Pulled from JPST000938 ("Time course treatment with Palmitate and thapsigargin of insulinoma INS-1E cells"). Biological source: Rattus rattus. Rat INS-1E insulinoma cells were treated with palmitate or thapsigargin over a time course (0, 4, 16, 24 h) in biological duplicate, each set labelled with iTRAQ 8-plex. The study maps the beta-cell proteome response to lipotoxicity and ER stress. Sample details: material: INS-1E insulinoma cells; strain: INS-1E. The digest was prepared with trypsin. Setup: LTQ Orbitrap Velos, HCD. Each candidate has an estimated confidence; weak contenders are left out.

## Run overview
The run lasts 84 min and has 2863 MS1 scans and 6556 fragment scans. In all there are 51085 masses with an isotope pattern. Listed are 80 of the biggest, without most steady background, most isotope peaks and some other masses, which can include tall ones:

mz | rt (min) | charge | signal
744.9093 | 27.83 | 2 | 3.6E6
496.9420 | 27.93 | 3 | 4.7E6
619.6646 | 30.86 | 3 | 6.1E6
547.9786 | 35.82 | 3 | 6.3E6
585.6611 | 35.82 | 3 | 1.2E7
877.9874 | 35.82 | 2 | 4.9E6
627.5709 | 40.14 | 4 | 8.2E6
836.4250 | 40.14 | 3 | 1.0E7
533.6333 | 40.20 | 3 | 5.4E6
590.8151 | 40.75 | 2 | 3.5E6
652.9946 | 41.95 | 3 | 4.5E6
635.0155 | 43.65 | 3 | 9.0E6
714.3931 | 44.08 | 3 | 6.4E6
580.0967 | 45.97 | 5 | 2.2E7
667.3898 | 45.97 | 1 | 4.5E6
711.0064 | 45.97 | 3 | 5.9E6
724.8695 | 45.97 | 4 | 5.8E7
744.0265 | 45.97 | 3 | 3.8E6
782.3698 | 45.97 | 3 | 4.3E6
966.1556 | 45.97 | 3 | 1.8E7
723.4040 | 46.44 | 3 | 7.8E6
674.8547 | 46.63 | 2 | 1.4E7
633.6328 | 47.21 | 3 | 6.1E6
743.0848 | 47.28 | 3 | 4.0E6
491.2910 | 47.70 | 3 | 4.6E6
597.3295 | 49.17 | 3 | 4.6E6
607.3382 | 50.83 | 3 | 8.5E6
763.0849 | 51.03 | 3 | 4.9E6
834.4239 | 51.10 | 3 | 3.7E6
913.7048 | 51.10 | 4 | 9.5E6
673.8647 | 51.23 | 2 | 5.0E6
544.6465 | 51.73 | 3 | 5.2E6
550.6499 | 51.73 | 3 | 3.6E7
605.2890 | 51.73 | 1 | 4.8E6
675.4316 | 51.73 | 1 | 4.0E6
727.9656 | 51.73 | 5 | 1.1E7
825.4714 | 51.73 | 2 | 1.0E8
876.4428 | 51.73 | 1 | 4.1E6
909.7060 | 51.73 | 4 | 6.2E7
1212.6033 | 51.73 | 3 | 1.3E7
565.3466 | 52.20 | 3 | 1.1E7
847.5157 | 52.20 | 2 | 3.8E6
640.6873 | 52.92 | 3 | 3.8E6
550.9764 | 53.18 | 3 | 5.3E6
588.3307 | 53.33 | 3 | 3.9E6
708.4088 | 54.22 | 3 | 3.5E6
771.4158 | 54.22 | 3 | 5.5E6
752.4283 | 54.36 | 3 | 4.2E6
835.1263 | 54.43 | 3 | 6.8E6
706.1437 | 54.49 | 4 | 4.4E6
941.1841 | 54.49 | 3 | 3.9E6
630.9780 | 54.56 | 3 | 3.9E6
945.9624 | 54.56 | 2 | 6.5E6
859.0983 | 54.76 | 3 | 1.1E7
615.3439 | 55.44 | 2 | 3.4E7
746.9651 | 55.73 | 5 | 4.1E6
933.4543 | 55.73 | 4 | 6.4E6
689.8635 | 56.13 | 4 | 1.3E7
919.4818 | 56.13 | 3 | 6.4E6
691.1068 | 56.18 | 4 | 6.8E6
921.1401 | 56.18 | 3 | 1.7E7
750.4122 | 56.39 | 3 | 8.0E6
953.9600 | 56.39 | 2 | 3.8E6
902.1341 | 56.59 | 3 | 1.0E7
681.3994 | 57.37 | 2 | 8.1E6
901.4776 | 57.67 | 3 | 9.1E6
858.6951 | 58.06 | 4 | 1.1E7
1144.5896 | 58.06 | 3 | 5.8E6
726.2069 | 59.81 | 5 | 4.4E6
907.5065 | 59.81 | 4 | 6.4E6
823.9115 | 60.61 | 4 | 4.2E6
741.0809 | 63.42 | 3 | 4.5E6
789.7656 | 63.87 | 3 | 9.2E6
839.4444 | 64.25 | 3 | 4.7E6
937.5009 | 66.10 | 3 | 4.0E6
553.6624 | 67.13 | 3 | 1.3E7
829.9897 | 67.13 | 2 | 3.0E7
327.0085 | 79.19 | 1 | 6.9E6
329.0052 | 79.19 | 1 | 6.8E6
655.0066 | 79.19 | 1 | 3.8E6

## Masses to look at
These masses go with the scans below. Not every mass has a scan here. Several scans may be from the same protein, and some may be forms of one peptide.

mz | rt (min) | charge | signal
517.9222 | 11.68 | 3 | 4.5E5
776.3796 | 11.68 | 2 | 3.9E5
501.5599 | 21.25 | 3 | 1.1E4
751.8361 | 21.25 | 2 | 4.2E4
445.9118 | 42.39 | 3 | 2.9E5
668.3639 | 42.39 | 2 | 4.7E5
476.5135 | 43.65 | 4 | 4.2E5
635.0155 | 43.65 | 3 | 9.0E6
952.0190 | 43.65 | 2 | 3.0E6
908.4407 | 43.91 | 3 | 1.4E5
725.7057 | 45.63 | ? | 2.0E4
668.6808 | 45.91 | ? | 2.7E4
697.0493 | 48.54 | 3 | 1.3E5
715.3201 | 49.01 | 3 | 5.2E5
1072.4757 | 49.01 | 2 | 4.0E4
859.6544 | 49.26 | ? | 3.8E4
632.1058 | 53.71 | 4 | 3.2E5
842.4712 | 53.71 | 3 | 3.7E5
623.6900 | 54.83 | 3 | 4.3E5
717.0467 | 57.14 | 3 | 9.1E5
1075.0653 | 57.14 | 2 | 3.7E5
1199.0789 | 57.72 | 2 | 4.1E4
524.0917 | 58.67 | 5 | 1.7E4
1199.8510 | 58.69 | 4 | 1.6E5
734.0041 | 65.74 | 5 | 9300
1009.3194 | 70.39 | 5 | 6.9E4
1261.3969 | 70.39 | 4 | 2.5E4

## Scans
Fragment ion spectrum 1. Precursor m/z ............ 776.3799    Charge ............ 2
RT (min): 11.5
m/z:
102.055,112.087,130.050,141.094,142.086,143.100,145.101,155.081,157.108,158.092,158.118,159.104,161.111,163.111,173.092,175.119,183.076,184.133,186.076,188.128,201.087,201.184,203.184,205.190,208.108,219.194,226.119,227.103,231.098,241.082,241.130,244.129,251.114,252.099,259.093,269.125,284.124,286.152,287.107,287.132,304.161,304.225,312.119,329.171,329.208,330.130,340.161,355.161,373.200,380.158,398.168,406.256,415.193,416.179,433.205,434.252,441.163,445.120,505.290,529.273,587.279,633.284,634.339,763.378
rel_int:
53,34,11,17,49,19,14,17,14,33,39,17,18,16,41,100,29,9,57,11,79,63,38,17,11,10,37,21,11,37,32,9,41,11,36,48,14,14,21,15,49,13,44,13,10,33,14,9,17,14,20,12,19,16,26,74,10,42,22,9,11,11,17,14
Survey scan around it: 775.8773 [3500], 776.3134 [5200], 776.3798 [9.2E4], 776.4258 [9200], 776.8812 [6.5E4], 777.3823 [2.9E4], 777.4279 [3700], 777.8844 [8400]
Best hit: [iTRAQ8plex]-EAEEAEREER (confidence 99%)
Source protein: DDRGK domain-containing protein 1 (Ddrgk1, D3ZAS9, Rattus norvegicus)
Fragment assignments: 102.055 E immonium; 112.087 R-NH3 immonium; 157.108 y1-H2O; 158.092 y1-NH3; 175.119 y1; 286.152 y2-H2O; 287.132 y2-NH3; 304.161 y2; 312.119 int(AEE-H2O); 330.130 int(AEE); 406.256 a1; 415.193 y3-H2O; 416.179 y3-NH3; 433.205 y3; 434.252 b1; 505.290 b2; 634.339 b3; 763.378 b4

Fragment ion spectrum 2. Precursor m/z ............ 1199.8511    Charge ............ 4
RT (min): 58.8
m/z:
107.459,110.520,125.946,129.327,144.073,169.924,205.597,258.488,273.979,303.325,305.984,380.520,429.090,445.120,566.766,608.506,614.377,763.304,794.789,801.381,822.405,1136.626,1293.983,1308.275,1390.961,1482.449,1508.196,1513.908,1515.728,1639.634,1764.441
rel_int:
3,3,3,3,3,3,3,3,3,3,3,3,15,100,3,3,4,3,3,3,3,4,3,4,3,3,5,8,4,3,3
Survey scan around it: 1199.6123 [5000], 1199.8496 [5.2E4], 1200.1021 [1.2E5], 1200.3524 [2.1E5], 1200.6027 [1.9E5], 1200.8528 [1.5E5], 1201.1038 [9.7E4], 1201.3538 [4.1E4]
Best hit: unidentified

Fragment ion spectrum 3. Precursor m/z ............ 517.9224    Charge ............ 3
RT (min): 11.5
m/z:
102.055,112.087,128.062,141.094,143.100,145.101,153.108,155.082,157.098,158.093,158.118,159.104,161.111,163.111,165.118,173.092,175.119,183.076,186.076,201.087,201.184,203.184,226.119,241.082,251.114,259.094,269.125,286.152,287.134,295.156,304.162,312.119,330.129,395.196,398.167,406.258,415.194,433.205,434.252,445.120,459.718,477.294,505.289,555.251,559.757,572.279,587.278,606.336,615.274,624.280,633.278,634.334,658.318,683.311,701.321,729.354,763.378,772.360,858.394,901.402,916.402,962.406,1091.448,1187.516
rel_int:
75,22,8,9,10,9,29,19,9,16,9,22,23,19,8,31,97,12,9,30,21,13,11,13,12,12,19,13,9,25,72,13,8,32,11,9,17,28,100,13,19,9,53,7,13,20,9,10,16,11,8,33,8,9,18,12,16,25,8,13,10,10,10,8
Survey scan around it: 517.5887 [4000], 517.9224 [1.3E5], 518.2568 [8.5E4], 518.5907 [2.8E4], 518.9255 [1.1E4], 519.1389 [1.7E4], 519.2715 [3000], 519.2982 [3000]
The same neutral mass as scan 1, at another charge and at about the same time. Shared peaks include that scan's b1, b2, b3, b4, y1, y2 and y3.
Best hit: [iTRAQ8plex]-EAEEAEREER (confidence 99%)
Source protein: DDRGK domain-containing protein 1 (Ddrgk1, D3ZAS9, Rattus norvegicus)
Fragment assignments: 102.055 E immonium; 112.087 R-NH3 immonium; 158.093 y1-NH3; 173.092 int(AE-CO); 175.119 y1; 183.076 int(AE-H2O); 201.087 int(AE); 241.082 int(EE-H2O); 259.094 int(EE); 286.152 y2-H2O; 287.134 y2-NH3; 295.156 y4++; 304.162 y2; 312.119 int(AEE-H2O); 330.129 int(AEE); 395.196 y6++; 406.258 a1; 415.194 y3-H2O; 433.205 y3; 434.252 b1; 459.718 y7++; 477.294 a2; 505.289 b2; 559.757 y9++; 572.279 y4-NH3; 606.336 a3; 634.334 b3; 701.321 y5-NH3; 763.378 b4; 772.360 y6-NH3; 901.402 y7-NH3

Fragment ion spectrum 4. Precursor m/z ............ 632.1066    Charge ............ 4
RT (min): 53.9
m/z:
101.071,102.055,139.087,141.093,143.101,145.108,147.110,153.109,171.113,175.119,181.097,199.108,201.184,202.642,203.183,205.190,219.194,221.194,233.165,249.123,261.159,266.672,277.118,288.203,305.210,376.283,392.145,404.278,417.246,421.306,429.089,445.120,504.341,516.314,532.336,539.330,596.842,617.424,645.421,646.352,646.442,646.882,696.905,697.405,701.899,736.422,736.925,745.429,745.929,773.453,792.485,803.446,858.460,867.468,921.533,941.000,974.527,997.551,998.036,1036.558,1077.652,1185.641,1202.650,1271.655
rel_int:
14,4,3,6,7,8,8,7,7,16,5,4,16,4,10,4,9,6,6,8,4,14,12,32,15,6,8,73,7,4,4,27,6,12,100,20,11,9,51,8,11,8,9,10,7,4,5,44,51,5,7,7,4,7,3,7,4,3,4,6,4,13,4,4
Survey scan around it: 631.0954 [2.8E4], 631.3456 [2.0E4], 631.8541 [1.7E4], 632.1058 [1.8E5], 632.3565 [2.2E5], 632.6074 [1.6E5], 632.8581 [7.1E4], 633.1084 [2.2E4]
Best hit: [iTRAQ8plex]-VQLFEDPTVDK[iTRAQ8plex]EVEIR (confidence 99%)
Source protein: CDK-activating kinase assembly factor MAT1 (Mnat1, A6HC54, Rattus norvegicus)
Fragment assignments: 101.071 Q immonium; 102.055 E immonium; 171.113 int(PT-CO); 175.119 y1; 181.097 int(PT-H2O); 199.108 int(PT); 233.165 int(LF-CO); 249.123 int(FE-CO); 261.159 int(LF); 277.118 int(FE); 288.203 y2; 305.210 intact tag; 376.283 a1; 392.145 int(FED); 404.278 b1; 417.246 y3; 504.341 a2; 516.314 y4; 532.336 b2; 539.330 y6++; 596.842 y7++; 617.424 a3; 645.421 b3; 696.905 y9++; 697.405 y9++ isotope; 736.422 y10-H2O++; 736.925 y10-NH3++; 745.429 y10++; 745.929 y10++ isotope; 792.485 b4; 858.460 y12-H2O++; 867.468 y12++; 921.533 b5; 997.551 y14++; 998.036 y14++ isotope; 1036.558 b6; 1077.652 y6

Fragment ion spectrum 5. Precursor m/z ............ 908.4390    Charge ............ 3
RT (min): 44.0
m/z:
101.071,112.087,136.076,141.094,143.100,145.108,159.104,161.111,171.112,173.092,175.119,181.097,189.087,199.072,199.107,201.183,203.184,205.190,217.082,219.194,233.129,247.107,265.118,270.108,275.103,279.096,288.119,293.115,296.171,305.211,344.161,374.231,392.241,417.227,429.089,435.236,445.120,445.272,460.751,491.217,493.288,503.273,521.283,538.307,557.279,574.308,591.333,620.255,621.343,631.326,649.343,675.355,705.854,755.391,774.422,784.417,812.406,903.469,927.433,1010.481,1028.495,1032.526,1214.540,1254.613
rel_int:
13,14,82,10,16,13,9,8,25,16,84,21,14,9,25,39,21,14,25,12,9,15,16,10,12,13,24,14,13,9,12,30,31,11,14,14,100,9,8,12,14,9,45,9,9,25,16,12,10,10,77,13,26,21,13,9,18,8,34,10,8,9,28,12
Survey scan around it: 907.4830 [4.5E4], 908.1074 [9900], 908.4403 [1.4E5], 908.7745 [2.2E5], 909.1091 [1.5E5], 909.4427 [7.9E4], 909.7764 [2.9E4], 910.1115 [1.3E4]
Best hit: [iTRAQ8plex]-SEQYDTADVPTYEEVTPYRR (confidence 99%)
Source protein: MAGUK p55 subfamily member 7 (Mpp7, Q5U2Y3, Rattus norvegicus)
Fragment assignments: 101.071 Q immonium; 112.087 R-NH3 immonium; 136.076 Y immonium; 171.112 int(PT-CO); 173.092 int(TA); 175.119 y1; 181.097 int(PT-H2O); 189.087 int(DT-CO); 199.072 int(DT-H2O); 199.107 int(PT); 217.082 int(DT); 247.107 int(TY-H2O); 265.118 int(TY); 270.108 int(DTA-H2O); 275.103 int(YE-H2O); 279.096 int(YD); 288.119 int(DTA); 293.115 int(YE); 296.171 y4++; 305.211 intact tag; 392.241 b1; 417.227 int(PYR); 460.751 y7++; 491.217 int(PTYE); 493.288 a2; 503.273 b2-H2O; 521.283 b2; 574.308 y4-NH3; 591.333 y4; 620.255 int(PTYEE); 621.343 a3; 631.326 b3-H2O; 649.343 b3; 675.355 y5-NH3; 705.854 y11++; 755.391 y12++; 774.422 y6-NH3; 784.417 a4; 812.406 b4; 903.469 y7-NH3; 927.433 b5; 1010.481 b6-H2O; 1028.495 b6; 1032.526 y8-NH3; 1214.540 b8

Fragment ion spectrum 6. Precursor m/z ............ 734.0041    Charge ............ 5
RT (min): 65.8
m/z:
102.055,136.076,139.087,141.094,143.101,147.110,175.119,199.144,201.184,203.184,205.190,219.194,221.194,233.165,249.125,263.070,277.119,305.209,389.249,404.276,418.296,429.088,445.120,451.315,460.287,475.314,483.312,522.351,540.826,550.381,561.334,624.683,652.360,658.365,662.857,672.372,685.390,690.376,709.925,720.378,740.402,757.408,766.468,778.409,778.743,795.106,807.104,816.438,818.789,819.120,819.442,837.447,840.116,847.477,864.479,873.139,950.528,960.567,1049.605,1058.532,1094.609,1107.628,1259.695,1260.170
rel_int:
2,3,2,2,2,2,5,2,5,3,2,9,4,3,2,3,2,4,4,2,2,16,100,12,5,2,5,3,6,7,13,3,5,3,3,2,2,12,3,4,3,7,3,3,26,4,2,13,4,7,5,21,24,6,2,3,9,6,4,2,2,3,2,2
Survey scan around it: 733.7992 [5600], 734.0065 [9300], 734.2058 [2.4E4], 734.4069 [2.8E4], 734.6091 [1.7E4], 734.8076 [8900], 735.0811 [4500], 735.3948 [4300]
Best hit: [iTRAQ8plex]-VK[iTRAQ8plex]EDEDDK[iTRAQ8plex]TVM[Oxidation]DLAVVLFETATLR (confidence 99%)
Source protein: Endoplasmin (Hsp90b1, Q66HD0, Rattus norvegicus)
Fragment assignments: 102.055 E immonium; 175.119 y1; 199.144 int(VV); 249.125 int(FE-CO); 263.070 int(M[Oxidation]D); 277.119 int(FE); 305.209 intact tag; 389.249 y3; 404.276 b1; 460.287 y4; 483.312 b3++; 540.826 b4++; 561.334 y5; 624.683 b8+++; 658.365 b9+++; 662.857 b6++; 672.372 y6-H2O; 690.376 y6; 720.378 b7++; 740.402 b11+++; 778.743 b12+++; 816.438 b13+++; 819.442 y7-H2O; 837.447 y7; 840.116 b14+++; 873.139 b15+++; 950.528 y8; 1049.605 y9

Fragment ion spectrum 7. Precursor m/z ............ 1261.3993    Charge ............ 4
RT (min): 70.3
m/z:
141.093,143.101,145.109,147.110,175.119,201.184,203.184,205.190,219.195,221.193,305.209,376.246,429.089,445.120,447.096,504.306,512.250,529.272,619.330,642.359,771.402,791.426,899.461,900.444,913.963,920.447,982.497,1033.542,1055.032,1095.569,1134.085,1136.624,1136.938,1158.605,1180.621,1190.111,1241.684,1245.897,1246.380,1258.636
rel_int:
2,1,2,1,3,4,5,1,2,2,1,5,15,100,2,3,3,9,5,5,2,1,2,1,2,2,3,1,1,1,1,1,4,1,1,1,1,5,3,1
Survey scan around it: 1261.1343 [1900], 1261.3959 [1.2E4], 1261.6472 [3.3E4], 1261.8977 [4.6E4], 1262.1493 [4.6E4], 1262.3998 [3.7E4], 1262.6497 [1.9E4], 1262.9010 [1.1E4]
Best hit: [iTRAQ8plex]-AQDTAELFFEDVRLPASALLGEENK[iTRAQ8plex]GFYYLM[Oxidation]QELPQER (confidence 90%)
Source protein: Long-chain specific acyl-CoA dehydrogenase, mitochondrial (Acadl, P15650, Rattus norvegicus)
Fragment assignments: 175.119 y1; 305.209 intact tag; 376.246 b1; 504.306 b2; 512.250 y4-NH3; 529.272 y4; 619.330 b3; 642.359 y5; 771.402 y6; 791.426 b5; 899.461 y7; 913.963 b13++; 920.447 b6; 982.497 y8-CH4SO; 1033.542 b7; 1095.569 y9-CH4SO; 1180.621 b8; 1190.111 b19++; 1258.636 y10-CH4SO

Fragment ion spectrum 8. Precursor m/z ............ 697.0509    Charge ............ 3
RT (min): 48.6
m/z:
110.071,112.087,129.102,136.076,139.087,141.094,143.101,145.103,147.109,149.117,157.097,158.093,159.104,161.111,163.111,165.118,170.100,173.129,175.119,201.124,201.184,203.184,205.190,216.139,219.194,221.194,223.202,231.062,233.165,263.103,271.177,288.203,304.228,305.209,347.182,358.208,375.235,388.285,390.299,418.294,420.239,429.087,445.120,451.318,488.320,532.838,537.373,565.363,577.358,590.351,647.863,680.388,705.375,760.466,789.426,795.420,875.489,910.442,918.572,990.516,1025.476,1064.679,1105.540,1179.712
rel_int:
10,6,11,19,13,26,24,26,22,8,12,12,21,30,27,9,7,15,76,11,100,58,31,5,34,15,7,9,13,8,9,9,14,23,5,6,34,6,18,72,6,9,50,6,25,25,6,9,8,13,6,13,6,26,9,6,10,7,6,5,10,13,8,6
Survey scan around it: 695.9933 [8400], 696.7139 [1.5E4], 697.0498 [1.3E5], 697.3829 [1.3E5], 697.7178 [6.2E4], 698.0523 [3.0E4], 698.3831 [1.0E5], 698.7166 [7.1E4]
Best hit: [iTRAQ8plex]-LFDDDDSGK[iTRAQ8plex]ISLR (confidence 99%)
Source protein: Centrin 3 (Cetn3, M0RCW6, Rattus norvegicus)
Fragment assignments: 112.087 R-NH3 immonium; 158.093 y1-NH3; 175.119 y1; 271.177 y2-NH3; 288.203 y2; 305.209 intact tag; 358.208 y3-NH3; 375.235 y3; 390.299 a1; 418.294 b1; 488.320 y4; 532.838 y7++; 537.373 a2; 565.363 b2; 577.358 int(SGK[iTRAQ8plex]); 590.351 y8++; 647.863 y9++; 680.388 b3; 705.375 y10++; 795.420 b4; 910.442 b5; 1025.476 b6; 1064.679 y7; 1179.712 y8

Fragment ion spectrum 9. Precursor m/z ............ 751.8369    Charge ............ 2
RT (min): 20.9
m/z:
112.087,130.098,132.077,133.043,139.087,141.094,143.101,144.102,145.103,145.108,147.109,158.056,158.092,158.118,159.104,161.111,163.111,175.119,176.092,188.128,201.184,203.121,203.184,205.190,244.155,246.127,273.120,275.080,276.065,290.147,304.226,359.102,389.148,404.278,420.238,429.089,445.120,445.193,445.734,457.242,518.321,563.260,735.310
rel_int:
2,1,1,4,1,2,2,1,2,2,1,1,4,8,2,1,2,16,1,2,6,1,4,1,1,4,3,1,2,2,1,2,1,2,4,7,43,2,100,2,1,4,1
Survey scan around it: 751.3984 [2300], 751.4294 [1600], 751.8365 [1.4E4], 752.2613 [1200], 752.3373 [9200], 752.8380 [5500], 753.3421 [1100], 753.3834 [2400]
Best hit: [iTRAQ8plex]-VNC[Carbamidomethyl]M[Oxidation]DC[Carbamidomethyl]LDR (confidence 90%)
Source protein: Inositol polyphosphate-5-phosphatase F (Inpp5f, A0A8I5ZLP4, Rattus norvegicus)
Fragment assignments: 112.087 R-NH3 immonium; 133.043 C(cam) immonium; 158.092 y1-NH3; 175.119 y1; 273.120 y2-NH3; 290.147 y2; 404.278 b1; 518.321 b2; 563.260 y4

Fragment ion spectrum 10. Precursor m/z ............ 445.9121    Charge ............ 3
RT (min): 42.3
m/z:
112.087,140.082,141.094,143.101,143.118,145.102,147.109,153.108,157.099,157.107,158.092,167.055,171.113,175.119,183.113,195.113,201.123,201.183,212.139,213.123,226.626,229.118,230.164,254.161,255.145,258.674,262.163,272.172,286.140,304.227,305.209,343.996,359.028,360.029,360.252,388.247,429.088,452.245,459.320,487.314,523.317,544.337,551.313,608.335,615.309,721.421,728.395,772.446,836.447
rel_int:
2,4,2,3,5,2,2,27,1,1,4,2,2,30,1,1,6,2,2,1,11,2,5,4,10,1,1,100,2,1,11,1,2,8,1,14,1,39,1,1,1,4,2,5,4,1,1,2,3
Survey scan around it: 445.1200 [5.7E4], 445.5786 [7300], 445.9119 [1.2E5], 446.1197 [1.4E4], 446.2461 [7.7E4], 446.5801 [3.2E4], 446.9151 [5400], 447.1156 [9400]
Best hit: [iTRAQ8plex]-M[Oxidation]VGLDIDPR (confidence 99%)
Source protein: RNA methyltransferase (Mepce, G3V656, Rattus norvegicus)
Fragment assignments: 112.087 R-NH3 immonium; 143.118 int(GL-CO); 157.099 int(VG); 157.107 y1-H2O; 158.092 y1-NH3; 171.113 int(GL); 175.119 y1; 201.123 int(LD-CO); 229.118 int(LD); 254.161 y2-H2O; 255.145 y2-NH3; 272.172 y2; 286.140 int(GLD); 305.209 intact tag; 452.245 b1; 487.314 b2-CH4SO; 523.317 a2; 544.337 b3-CH4SO; 551.313 b2; 608.335 b3; 615.309 y5; 721.421 b4; 728.395 y6; 772.446 b5-CH4SO; 836.447 b5

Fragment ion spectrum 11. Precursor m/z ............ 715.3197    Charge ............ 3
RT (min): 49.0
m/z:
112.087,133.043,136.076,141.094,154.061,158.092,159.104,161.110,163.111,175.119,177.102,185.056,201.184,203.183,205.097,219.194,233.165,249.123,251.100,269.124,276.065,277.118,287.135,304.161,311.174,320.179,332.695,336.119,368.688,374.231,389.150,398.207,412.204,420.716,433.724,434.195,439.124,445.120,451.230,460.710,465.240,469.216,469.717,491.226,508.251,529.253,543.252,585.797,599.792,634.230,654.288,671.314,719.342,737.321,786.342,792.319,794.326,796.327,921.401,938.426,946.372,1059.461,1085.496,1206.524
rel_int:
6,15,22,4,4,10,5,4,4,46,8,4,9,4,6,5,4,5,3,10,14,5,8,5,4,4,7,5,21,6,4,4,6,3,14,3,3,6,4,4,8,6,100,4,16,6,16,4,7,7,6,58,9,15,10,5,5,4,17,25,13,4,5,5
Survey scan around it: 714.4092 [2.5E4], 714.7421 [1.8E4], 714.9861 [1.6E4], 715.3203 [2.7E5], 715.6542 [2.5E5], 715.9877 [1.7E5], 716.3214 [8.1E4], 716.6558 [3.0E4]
Best hit: [iTRAQ8plex]-C[Carbamidomethyl]RDSDFLC[Carbamidomethyl]DYGFER (confidence 99%)
Source protein: Sortilin-related VPS10 domain containing receptor 2 (Sorcs2, D3ZW09, Rattus norvegicus)
Fragment assignments: 112.087 R-NH3 immonium; 133.043 C(cam) immonium; 136.076 Y immonium; 158.092 y1-NH3; 175.119 y1; 177.102 int(GF-CO); 205.097 int(GF); 249.123 int(FE-CO); 276.065 int(C[Carbamidomethyl]D); 277.118 int(FE); 287.135 y2-NH3; 304.161 y2; 311.174 b2++; 336.119 int(DYG); 368.688 b3++; 389.150 int(LC[Carbamidomethyl]D); 412.204 b4++; 439.124 int(C[Carbamidomethyl]DY); 451.230 y3; 460.710 b5-H2O++; 465.240 b1; 469.717 b5++; 491.226 y4-NH3; 508.251 y4; 543.252 b6++; 599.792 b7++; 654.288 y5-NH3; 671.314 y5; 719.342 b3-NH3; 737.321 b9++; 786.342 y6; 921.401 b5-NH3; 938.426 b5; 946.372 y7; 1059.461 y8; 1085.496 b6; 1206.524 y9

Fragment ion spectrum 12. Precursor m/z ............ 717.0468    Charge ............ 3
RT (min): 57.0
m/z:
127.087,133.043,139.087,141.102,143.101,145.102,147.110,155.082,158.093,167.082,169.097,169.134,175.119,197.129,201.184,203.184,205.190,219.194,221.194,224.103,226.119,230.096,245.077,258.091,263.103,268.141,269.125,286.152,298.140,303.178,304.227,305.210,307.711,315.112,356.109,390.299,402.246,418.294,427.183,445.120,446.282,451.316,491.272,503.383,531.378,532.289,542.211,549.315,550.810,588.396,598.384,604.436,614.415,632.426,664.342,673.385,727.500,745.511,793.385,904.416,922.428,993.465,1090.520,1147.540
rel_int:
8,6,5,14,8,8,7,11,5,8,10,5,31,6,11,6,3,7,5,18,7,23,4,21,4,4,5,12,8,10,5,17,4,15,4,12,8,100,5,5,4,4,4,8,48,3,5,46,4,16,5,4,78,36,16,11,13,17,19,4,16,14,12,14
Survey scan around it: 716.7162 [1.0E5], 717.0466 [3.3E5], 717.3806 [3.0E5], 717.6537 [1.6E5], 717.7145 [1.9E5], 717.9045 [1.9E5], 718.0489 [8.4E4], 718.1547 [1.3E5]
Best hit: [iTRAQ8plex]-LLTLPC[Carbamidomethyl]GPAEEDFVQR (confidence 99%)
Source protein: Small ribosomal subunit protein uS9m (Mrps9, A6INQ7, Rattus norvegicus)
Fragment assignments: 127.087 int(GP-CO); 133.043 C(cam) immonium; 141.102 int(PA-CO); 155.082 int(GP); 158.093 y1-NH3; 169.097 int(PA); 175.119 y1; 226.119 int(GPA); 230.096 int(PC[Carbamidomethyl]-CO); 245.077 int(ED); 258.091 int(PC[Carbamidomethyl]); 263.103 int(DF); 286.152 y2-NH3; 298.140 int(PAE); 303.178 y2; 305.210 intact tag; 315.112 int(PC[Carbamidomethyl]G); 390.299 a1; 402.246 y3; 418.294 b1; 427.183 int(PAEE); 503.383 a2; 531.378 b2; 532.289 y4-NH3; 542.211 int(PAEED); 549.315 y4; 604.436 a3; 614.415 b3-H2O; 632.426 b3; 664.342 y5; 727.500 b4-H2O; 745.511 b4; 793.385 y6; 904.416 y7-H2O; 922.428 y7; 993.465 y8; 1090.520 y9; 1147.540 y10

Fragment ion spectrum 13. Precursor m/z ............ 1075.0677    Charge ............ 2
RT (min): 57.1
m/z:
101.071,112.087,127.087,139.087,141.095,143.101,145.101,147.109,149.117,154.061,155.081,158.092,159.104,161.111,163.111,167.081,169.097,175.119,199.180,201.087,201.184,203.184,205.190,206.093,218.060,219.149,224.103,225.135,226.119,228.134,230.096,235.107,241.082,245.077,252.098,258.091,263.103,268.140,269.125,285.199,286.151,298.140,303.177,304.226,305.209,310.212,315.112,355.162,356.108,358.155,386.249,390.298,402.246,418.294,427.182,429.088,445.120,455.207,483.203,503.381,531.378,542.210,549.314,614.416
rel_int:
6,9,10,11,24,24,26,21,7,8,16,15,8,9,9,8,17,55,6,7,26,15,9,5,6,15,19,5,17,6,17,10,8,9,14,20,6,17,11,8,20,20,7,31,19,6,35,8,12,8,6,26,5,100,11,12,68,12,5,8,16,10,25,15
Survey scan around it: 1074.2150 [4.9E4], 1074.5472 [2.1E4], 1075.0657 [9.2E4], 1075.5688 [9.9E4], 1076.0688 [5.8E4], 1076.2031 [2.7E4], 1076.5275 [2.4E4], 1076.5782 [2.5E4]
Same neutral mass as scan 12, at another charge and at about the same time. The peaks in common include scan 12's b1, b2, y1, y2, y3 and y4.
Best hit: [iTRAQ8plex]-LLTLPC[Carbamidomethyl]GPAEEDFVQR (confidence 90%)
Source protein: Small ribosomal subunit protein uS9m (Mrps9, A6INQ7, Rattus norvegicus)
Fragment assignments: 101.071 Q immonium; 112.087 R-NH3 immonium; 158.092 y1-NH3; 175.119 y1; 226.119 int(GPA); 286.151 y2-NH3; 298.140 int(PAE); 303.177 y2; 305.209 intact tag; 315.112 int(PC[Carbamidomethyl]G); 355.162 int(GPAE); 390.298 a1; 402.246 y3; 418.294 b1; 427.182 int(PAEE); 483.203 int(PC[Carbamidomethyl]GPA); 503.381 a2; 531.378 b2; 542.210 int(PAEED); 549.314 y4; 614.416 b3-H2O

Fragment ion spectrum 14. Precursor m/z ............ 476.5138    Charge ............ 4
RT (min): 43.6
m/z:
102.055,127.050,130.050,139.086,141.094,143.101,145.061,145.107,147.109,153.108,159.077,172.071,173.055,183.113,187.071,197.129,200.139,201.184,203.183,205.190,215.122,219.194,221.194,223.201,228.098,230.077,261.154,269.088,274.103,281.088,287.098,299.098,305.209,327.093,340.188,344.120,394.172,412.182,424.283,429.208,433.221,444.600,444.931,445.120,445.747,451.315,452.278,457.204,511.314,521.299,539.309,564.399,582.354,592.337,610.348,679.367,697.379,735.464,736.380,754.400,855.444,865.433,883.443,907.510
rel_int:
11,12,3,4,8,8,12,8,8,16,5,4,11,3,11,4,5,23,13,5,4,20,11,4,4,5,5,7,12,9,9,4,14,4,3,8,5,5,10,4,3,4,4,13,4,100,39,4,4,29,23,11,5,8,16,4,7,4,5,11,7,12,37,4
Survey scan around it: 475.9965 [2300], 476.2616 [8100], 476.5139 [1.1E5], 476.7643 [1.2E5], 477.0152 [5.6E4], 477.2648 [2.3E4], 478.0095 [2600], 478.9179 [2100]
Best hit: [iTRAQ8plex]-FSASGELGN[Deamidated]GNIK[iTRAQ8plex] (confidence 98%)
Source protein: Proliferating cell nuclear antigen (Pcna, P04961, Rattus norvegicus)
Fragment assignments: 102.055 E immonium; 127.050 int(SG-H2O); 145.061 int(SG); 159.077 int(SA); 172.071 int(GN); 173.055 int(GN[Deamidated]); 187.071 int(GE); 230.077 int(GN[Deamidated]G); 274.103 int(SGE); 287.098 int(N[Deamidated]GN); 305.209 intact tag; 344.120 int(GN[Deamidated]GN); 424.283 a1; 445.747 y6-NH3++; 451.315 y1; 452.278 b1; 511.314 a2; 521.299 b2-H2O; 539.309 b2; 564.399 y2; 582.354 a3; 592.337 b3-H2O; 610.348 b3; 679.367 b4-H2O; 697.379 b4; 735.464 y4; 754.400 b5; 855.444 a6; 865.433 b6-H2O; 883.443 b6; 907.510 y6

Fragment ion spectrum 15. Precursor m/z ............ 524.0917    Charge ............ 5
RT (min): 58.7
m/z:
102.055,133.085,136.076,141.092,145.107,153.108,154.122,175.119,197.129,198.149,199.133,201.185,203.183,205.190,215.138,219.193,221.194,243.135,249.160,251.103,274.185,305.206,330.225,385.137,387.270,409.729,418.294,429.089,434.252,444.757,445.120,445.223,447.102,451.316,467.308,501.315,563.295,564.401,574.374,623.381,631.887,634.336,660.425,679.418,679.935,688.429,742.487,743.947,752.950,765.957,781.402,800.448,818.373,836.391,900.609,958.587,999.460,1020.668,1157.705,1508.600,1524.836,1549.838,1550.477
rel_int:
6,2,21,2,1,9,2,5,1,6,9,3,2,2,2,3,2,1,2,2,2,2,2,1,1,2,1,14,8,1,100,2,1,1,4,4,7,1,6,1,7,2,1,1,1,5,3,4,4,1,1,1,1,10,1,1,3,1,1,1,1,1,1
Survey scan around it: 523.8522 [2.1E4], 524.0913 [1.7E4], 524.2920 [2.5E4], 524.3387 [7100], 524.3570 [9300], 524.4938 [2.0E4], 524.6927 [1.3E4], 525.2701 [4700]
Best hit: [iTRAQ8plex]-EEASDYLELDTIK[iTRAQ8plex]NLVR (confidence 99%)
Source protein: Endoplasmin (Hsp90b1, Q66HD0, Rattus norvegicus)
Fragment assignments: 102.055 E immonium; 136.076 Y immonium; 175.119 y1; 274.185 y2; 305.206 intact tag; 387.270 y3; 434.252 b1; 467.308 y5++; 501.315 y4; 563.295 b2; 574.374 y7++; 623.381 y8-NH3++; 631.887 y8++; 634.336 b3; 660.425 int(IK[iTRAQ8plex]N); 679.418 y9-H2O++; 688.429 y9++; 743.947 y10-H2O++; 752.950 y10++; 818.373 b5-H2O; 836.391 b5; 999.460 b6

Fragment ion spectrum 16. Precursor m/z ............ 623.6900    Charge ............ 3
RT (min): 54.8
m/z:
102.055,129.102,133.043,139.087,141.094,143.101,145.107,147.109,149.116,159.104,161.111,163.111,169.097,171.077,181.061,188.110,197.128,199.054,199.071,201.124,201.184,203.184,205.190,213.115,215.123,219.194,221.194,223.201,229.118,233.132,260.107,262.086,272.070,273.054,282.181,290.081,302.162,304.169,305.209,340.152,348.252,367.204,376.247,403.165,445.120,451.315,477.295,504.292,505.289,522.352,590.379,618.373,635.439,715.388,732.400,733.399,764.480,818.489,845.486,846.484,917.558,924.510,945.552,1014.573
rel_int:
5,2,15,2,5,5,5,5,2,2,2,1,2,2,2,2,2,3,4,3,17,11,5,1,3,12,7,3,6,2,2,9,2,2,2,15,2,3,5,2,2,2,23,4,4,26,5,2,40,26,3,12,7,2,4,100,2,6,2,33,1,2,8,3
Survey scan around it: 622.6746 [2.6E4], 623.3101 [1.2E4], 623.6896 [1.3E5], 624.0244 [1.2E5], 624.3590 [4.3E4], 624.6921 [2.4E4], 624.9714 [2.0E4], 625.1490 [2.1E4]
Best hit: [iTRAQ8plex]-AEIDLVC[Carbamidomethyl]ELAK[iTRAQ8plex] (confidence 99%)
Source protein: Monofunctional C1-tetrahydrofolate synthase, mitochondrial (Mthfd1l, B2GUZ3, Rattus norvegicus)
Fragment assignments: 102.055 E immonium; 133.043 C(cam) immonium; 201.124 int(ID-CO); 229.118 int(ID); 260.107 int(VC[Carbamidomethyl]); 262.086 int(C[Carbamidomethyl]E-CO); 272.070 int(C[Carbamidomethyl]E-H2O); 290.081 int(C[Carbamidomethyl]E); 305.209 intact tag; 348.252 a1; 376.247 b1; 403.165 int(C[Carbamidomethyl]EL); 451.315 y1; 477.295 a2; 505.289 b2; 522.352 y2; 590.379 a3; 618.373 b3; 635.439 y3; 715.388 b4-H2O; 733.399 b4; 764.480 y4; 818.489 a5; 846.484 b5; 917.558 a6; 924.510 y5; 945.552 b6

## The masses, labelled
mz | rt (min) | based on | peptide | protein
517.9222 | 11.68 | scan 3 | [iTRAQ8plex]-EAEEAEREER | Ddrgk1
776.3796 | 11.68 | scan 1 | [iTRAQ8plex]-EAEEAEREER | Ddrgk1
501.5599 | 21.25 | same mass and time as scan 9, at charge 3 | [iTRAQ8plex]-VNC[Carbamidomethyl]M[Oxidation]DC[Carbamidomethyl]LDR | Inpp5f
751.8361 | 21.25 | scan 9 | [iTRAQ8plex]-VNC[Carbamidomethyl]M[Oxidation]DC[Carbamidomethyl]LDR | Inpp5f
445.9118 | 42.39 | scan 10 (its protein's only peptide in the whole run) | [iTRAQ8plex]-M[Oxidation]VGLDIDPR | Mepce (rests on one peptide)
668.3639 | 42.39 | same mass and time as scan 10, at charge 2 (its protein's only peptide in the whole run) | [iTRAQ8plex]-M[Oxidation]VGLDIDPR | Mepce (rests on one peptide)
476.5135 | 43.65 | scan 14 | [iTRAQ8plex]-FSASGELGN[Deamidated]GNIK[iTRAQ8plex] | Pcna
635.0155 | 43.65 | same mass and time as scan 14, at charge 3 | [iTRAQ8plex]-FSASGELGN[Deamidated]GNIK[iTRAQ8plex] | Pcna
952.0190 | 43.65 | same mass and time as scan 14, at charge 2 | [iTRAQ8plex]-FSASGELGN[Deamidated]GNIK[iTRAQ8plex] | Pcna
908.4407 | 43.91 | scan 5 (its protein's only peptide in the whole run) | [iTRAQ8plex]-SEQYDTADVPTYEEVTPYRR | Mpp7 (rests on one peptide)
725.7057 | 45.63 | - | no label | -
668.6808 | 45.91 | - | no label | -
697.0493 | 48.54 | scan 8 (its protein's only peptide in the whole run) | [iTRAQ8plex]-LFDDDDSGK[iTRAQ8plex]ISLR | Cetn3 (rests on one peptide)
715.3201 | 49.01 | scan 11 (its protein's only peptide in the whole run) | [iTRAQ8plex]-C[Carbamidomethyl]RDSDFLC[Carbamidomethyl]DYGFER | Sorcs2 (rests on one peptide)
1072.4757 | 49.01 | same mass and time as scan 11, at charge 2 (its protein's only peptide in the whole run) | [iTRAQ8plex]-C[Carbamidomethyl]RDSDFLC[Carbamidomethyl]DYGFER | Sorcs2 (rests on one peptide)
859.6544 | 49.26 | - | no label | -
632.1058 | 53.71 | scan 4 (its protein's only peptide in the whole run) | [iTRAQ8plex]-VQLFEDPTVDK[iTRAQ8plex]EVEIR | Mnat1 (rests on one peptide)
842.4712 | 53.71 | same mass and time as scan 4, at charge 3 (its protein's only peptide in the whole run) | [iTRAQ8plex]-VQLFEDPTVDK[iTRAQ8plex]EVEIR | Mnat1 (rests on one peptide)
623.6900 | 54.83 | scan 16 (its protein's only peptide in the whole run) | [iTRAQ8plex]-AEIDLVC[Carbamidomethyl]ELAK[iTRAQ8plex] | Mthfd1l (rests on one peptide)
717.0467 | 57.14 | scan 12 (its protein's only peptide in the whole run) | [iTRAQ8plex]-LLTLPC[Carbamidomethyl]GPAEEDFVQR | Mrps9 (rests on one peptide)
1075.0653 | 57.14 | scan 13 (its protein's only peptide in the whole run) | [iTRAQ8plex]-LLTLPC[Carbamidomethyl]GPAEEDFVQR | Mrps9 (rests on one peptide)
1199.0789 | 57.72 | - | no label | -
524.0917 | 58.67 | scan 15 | [iTRAQ8plex]-EEASDYLELDTIK[iTRAQ8plex]NLVR | Hsp90b1
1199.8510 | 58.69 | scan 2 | no label | -
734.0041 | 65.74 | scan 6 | [iTRAQ8plex]-VK[iTRAQ8plex]EDEDDK[iTRAQ8plex]TVM[Oxidation]DLAVVLFETATLR | Hsp90b1
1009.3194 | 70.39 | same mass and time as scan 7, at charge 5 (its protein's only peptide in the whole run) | [iTRAQ8plex]-AQDTAELFFEDVRLPASALLGEENK[iTRAQ8plex]GFYYLM[Oxidation]QELPQER | Acadl (rests on one peptide)
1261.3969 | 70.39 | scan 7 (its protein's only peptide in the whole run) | [iTRAQ8plex]-AQDTAELFFEDVRLPASALLGEENK[iTRAQ8plex]GFYYLM[Oxidation]QELPQER | Acadl (rests on one peptide)

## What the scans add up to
- Scans 6 and 15: 2 peptides of Endoplasmin (Hsp90b1, Q66HD0, Rattus norvegicus). These scans cover residues 253-269 and 701-724 of its 804 residues.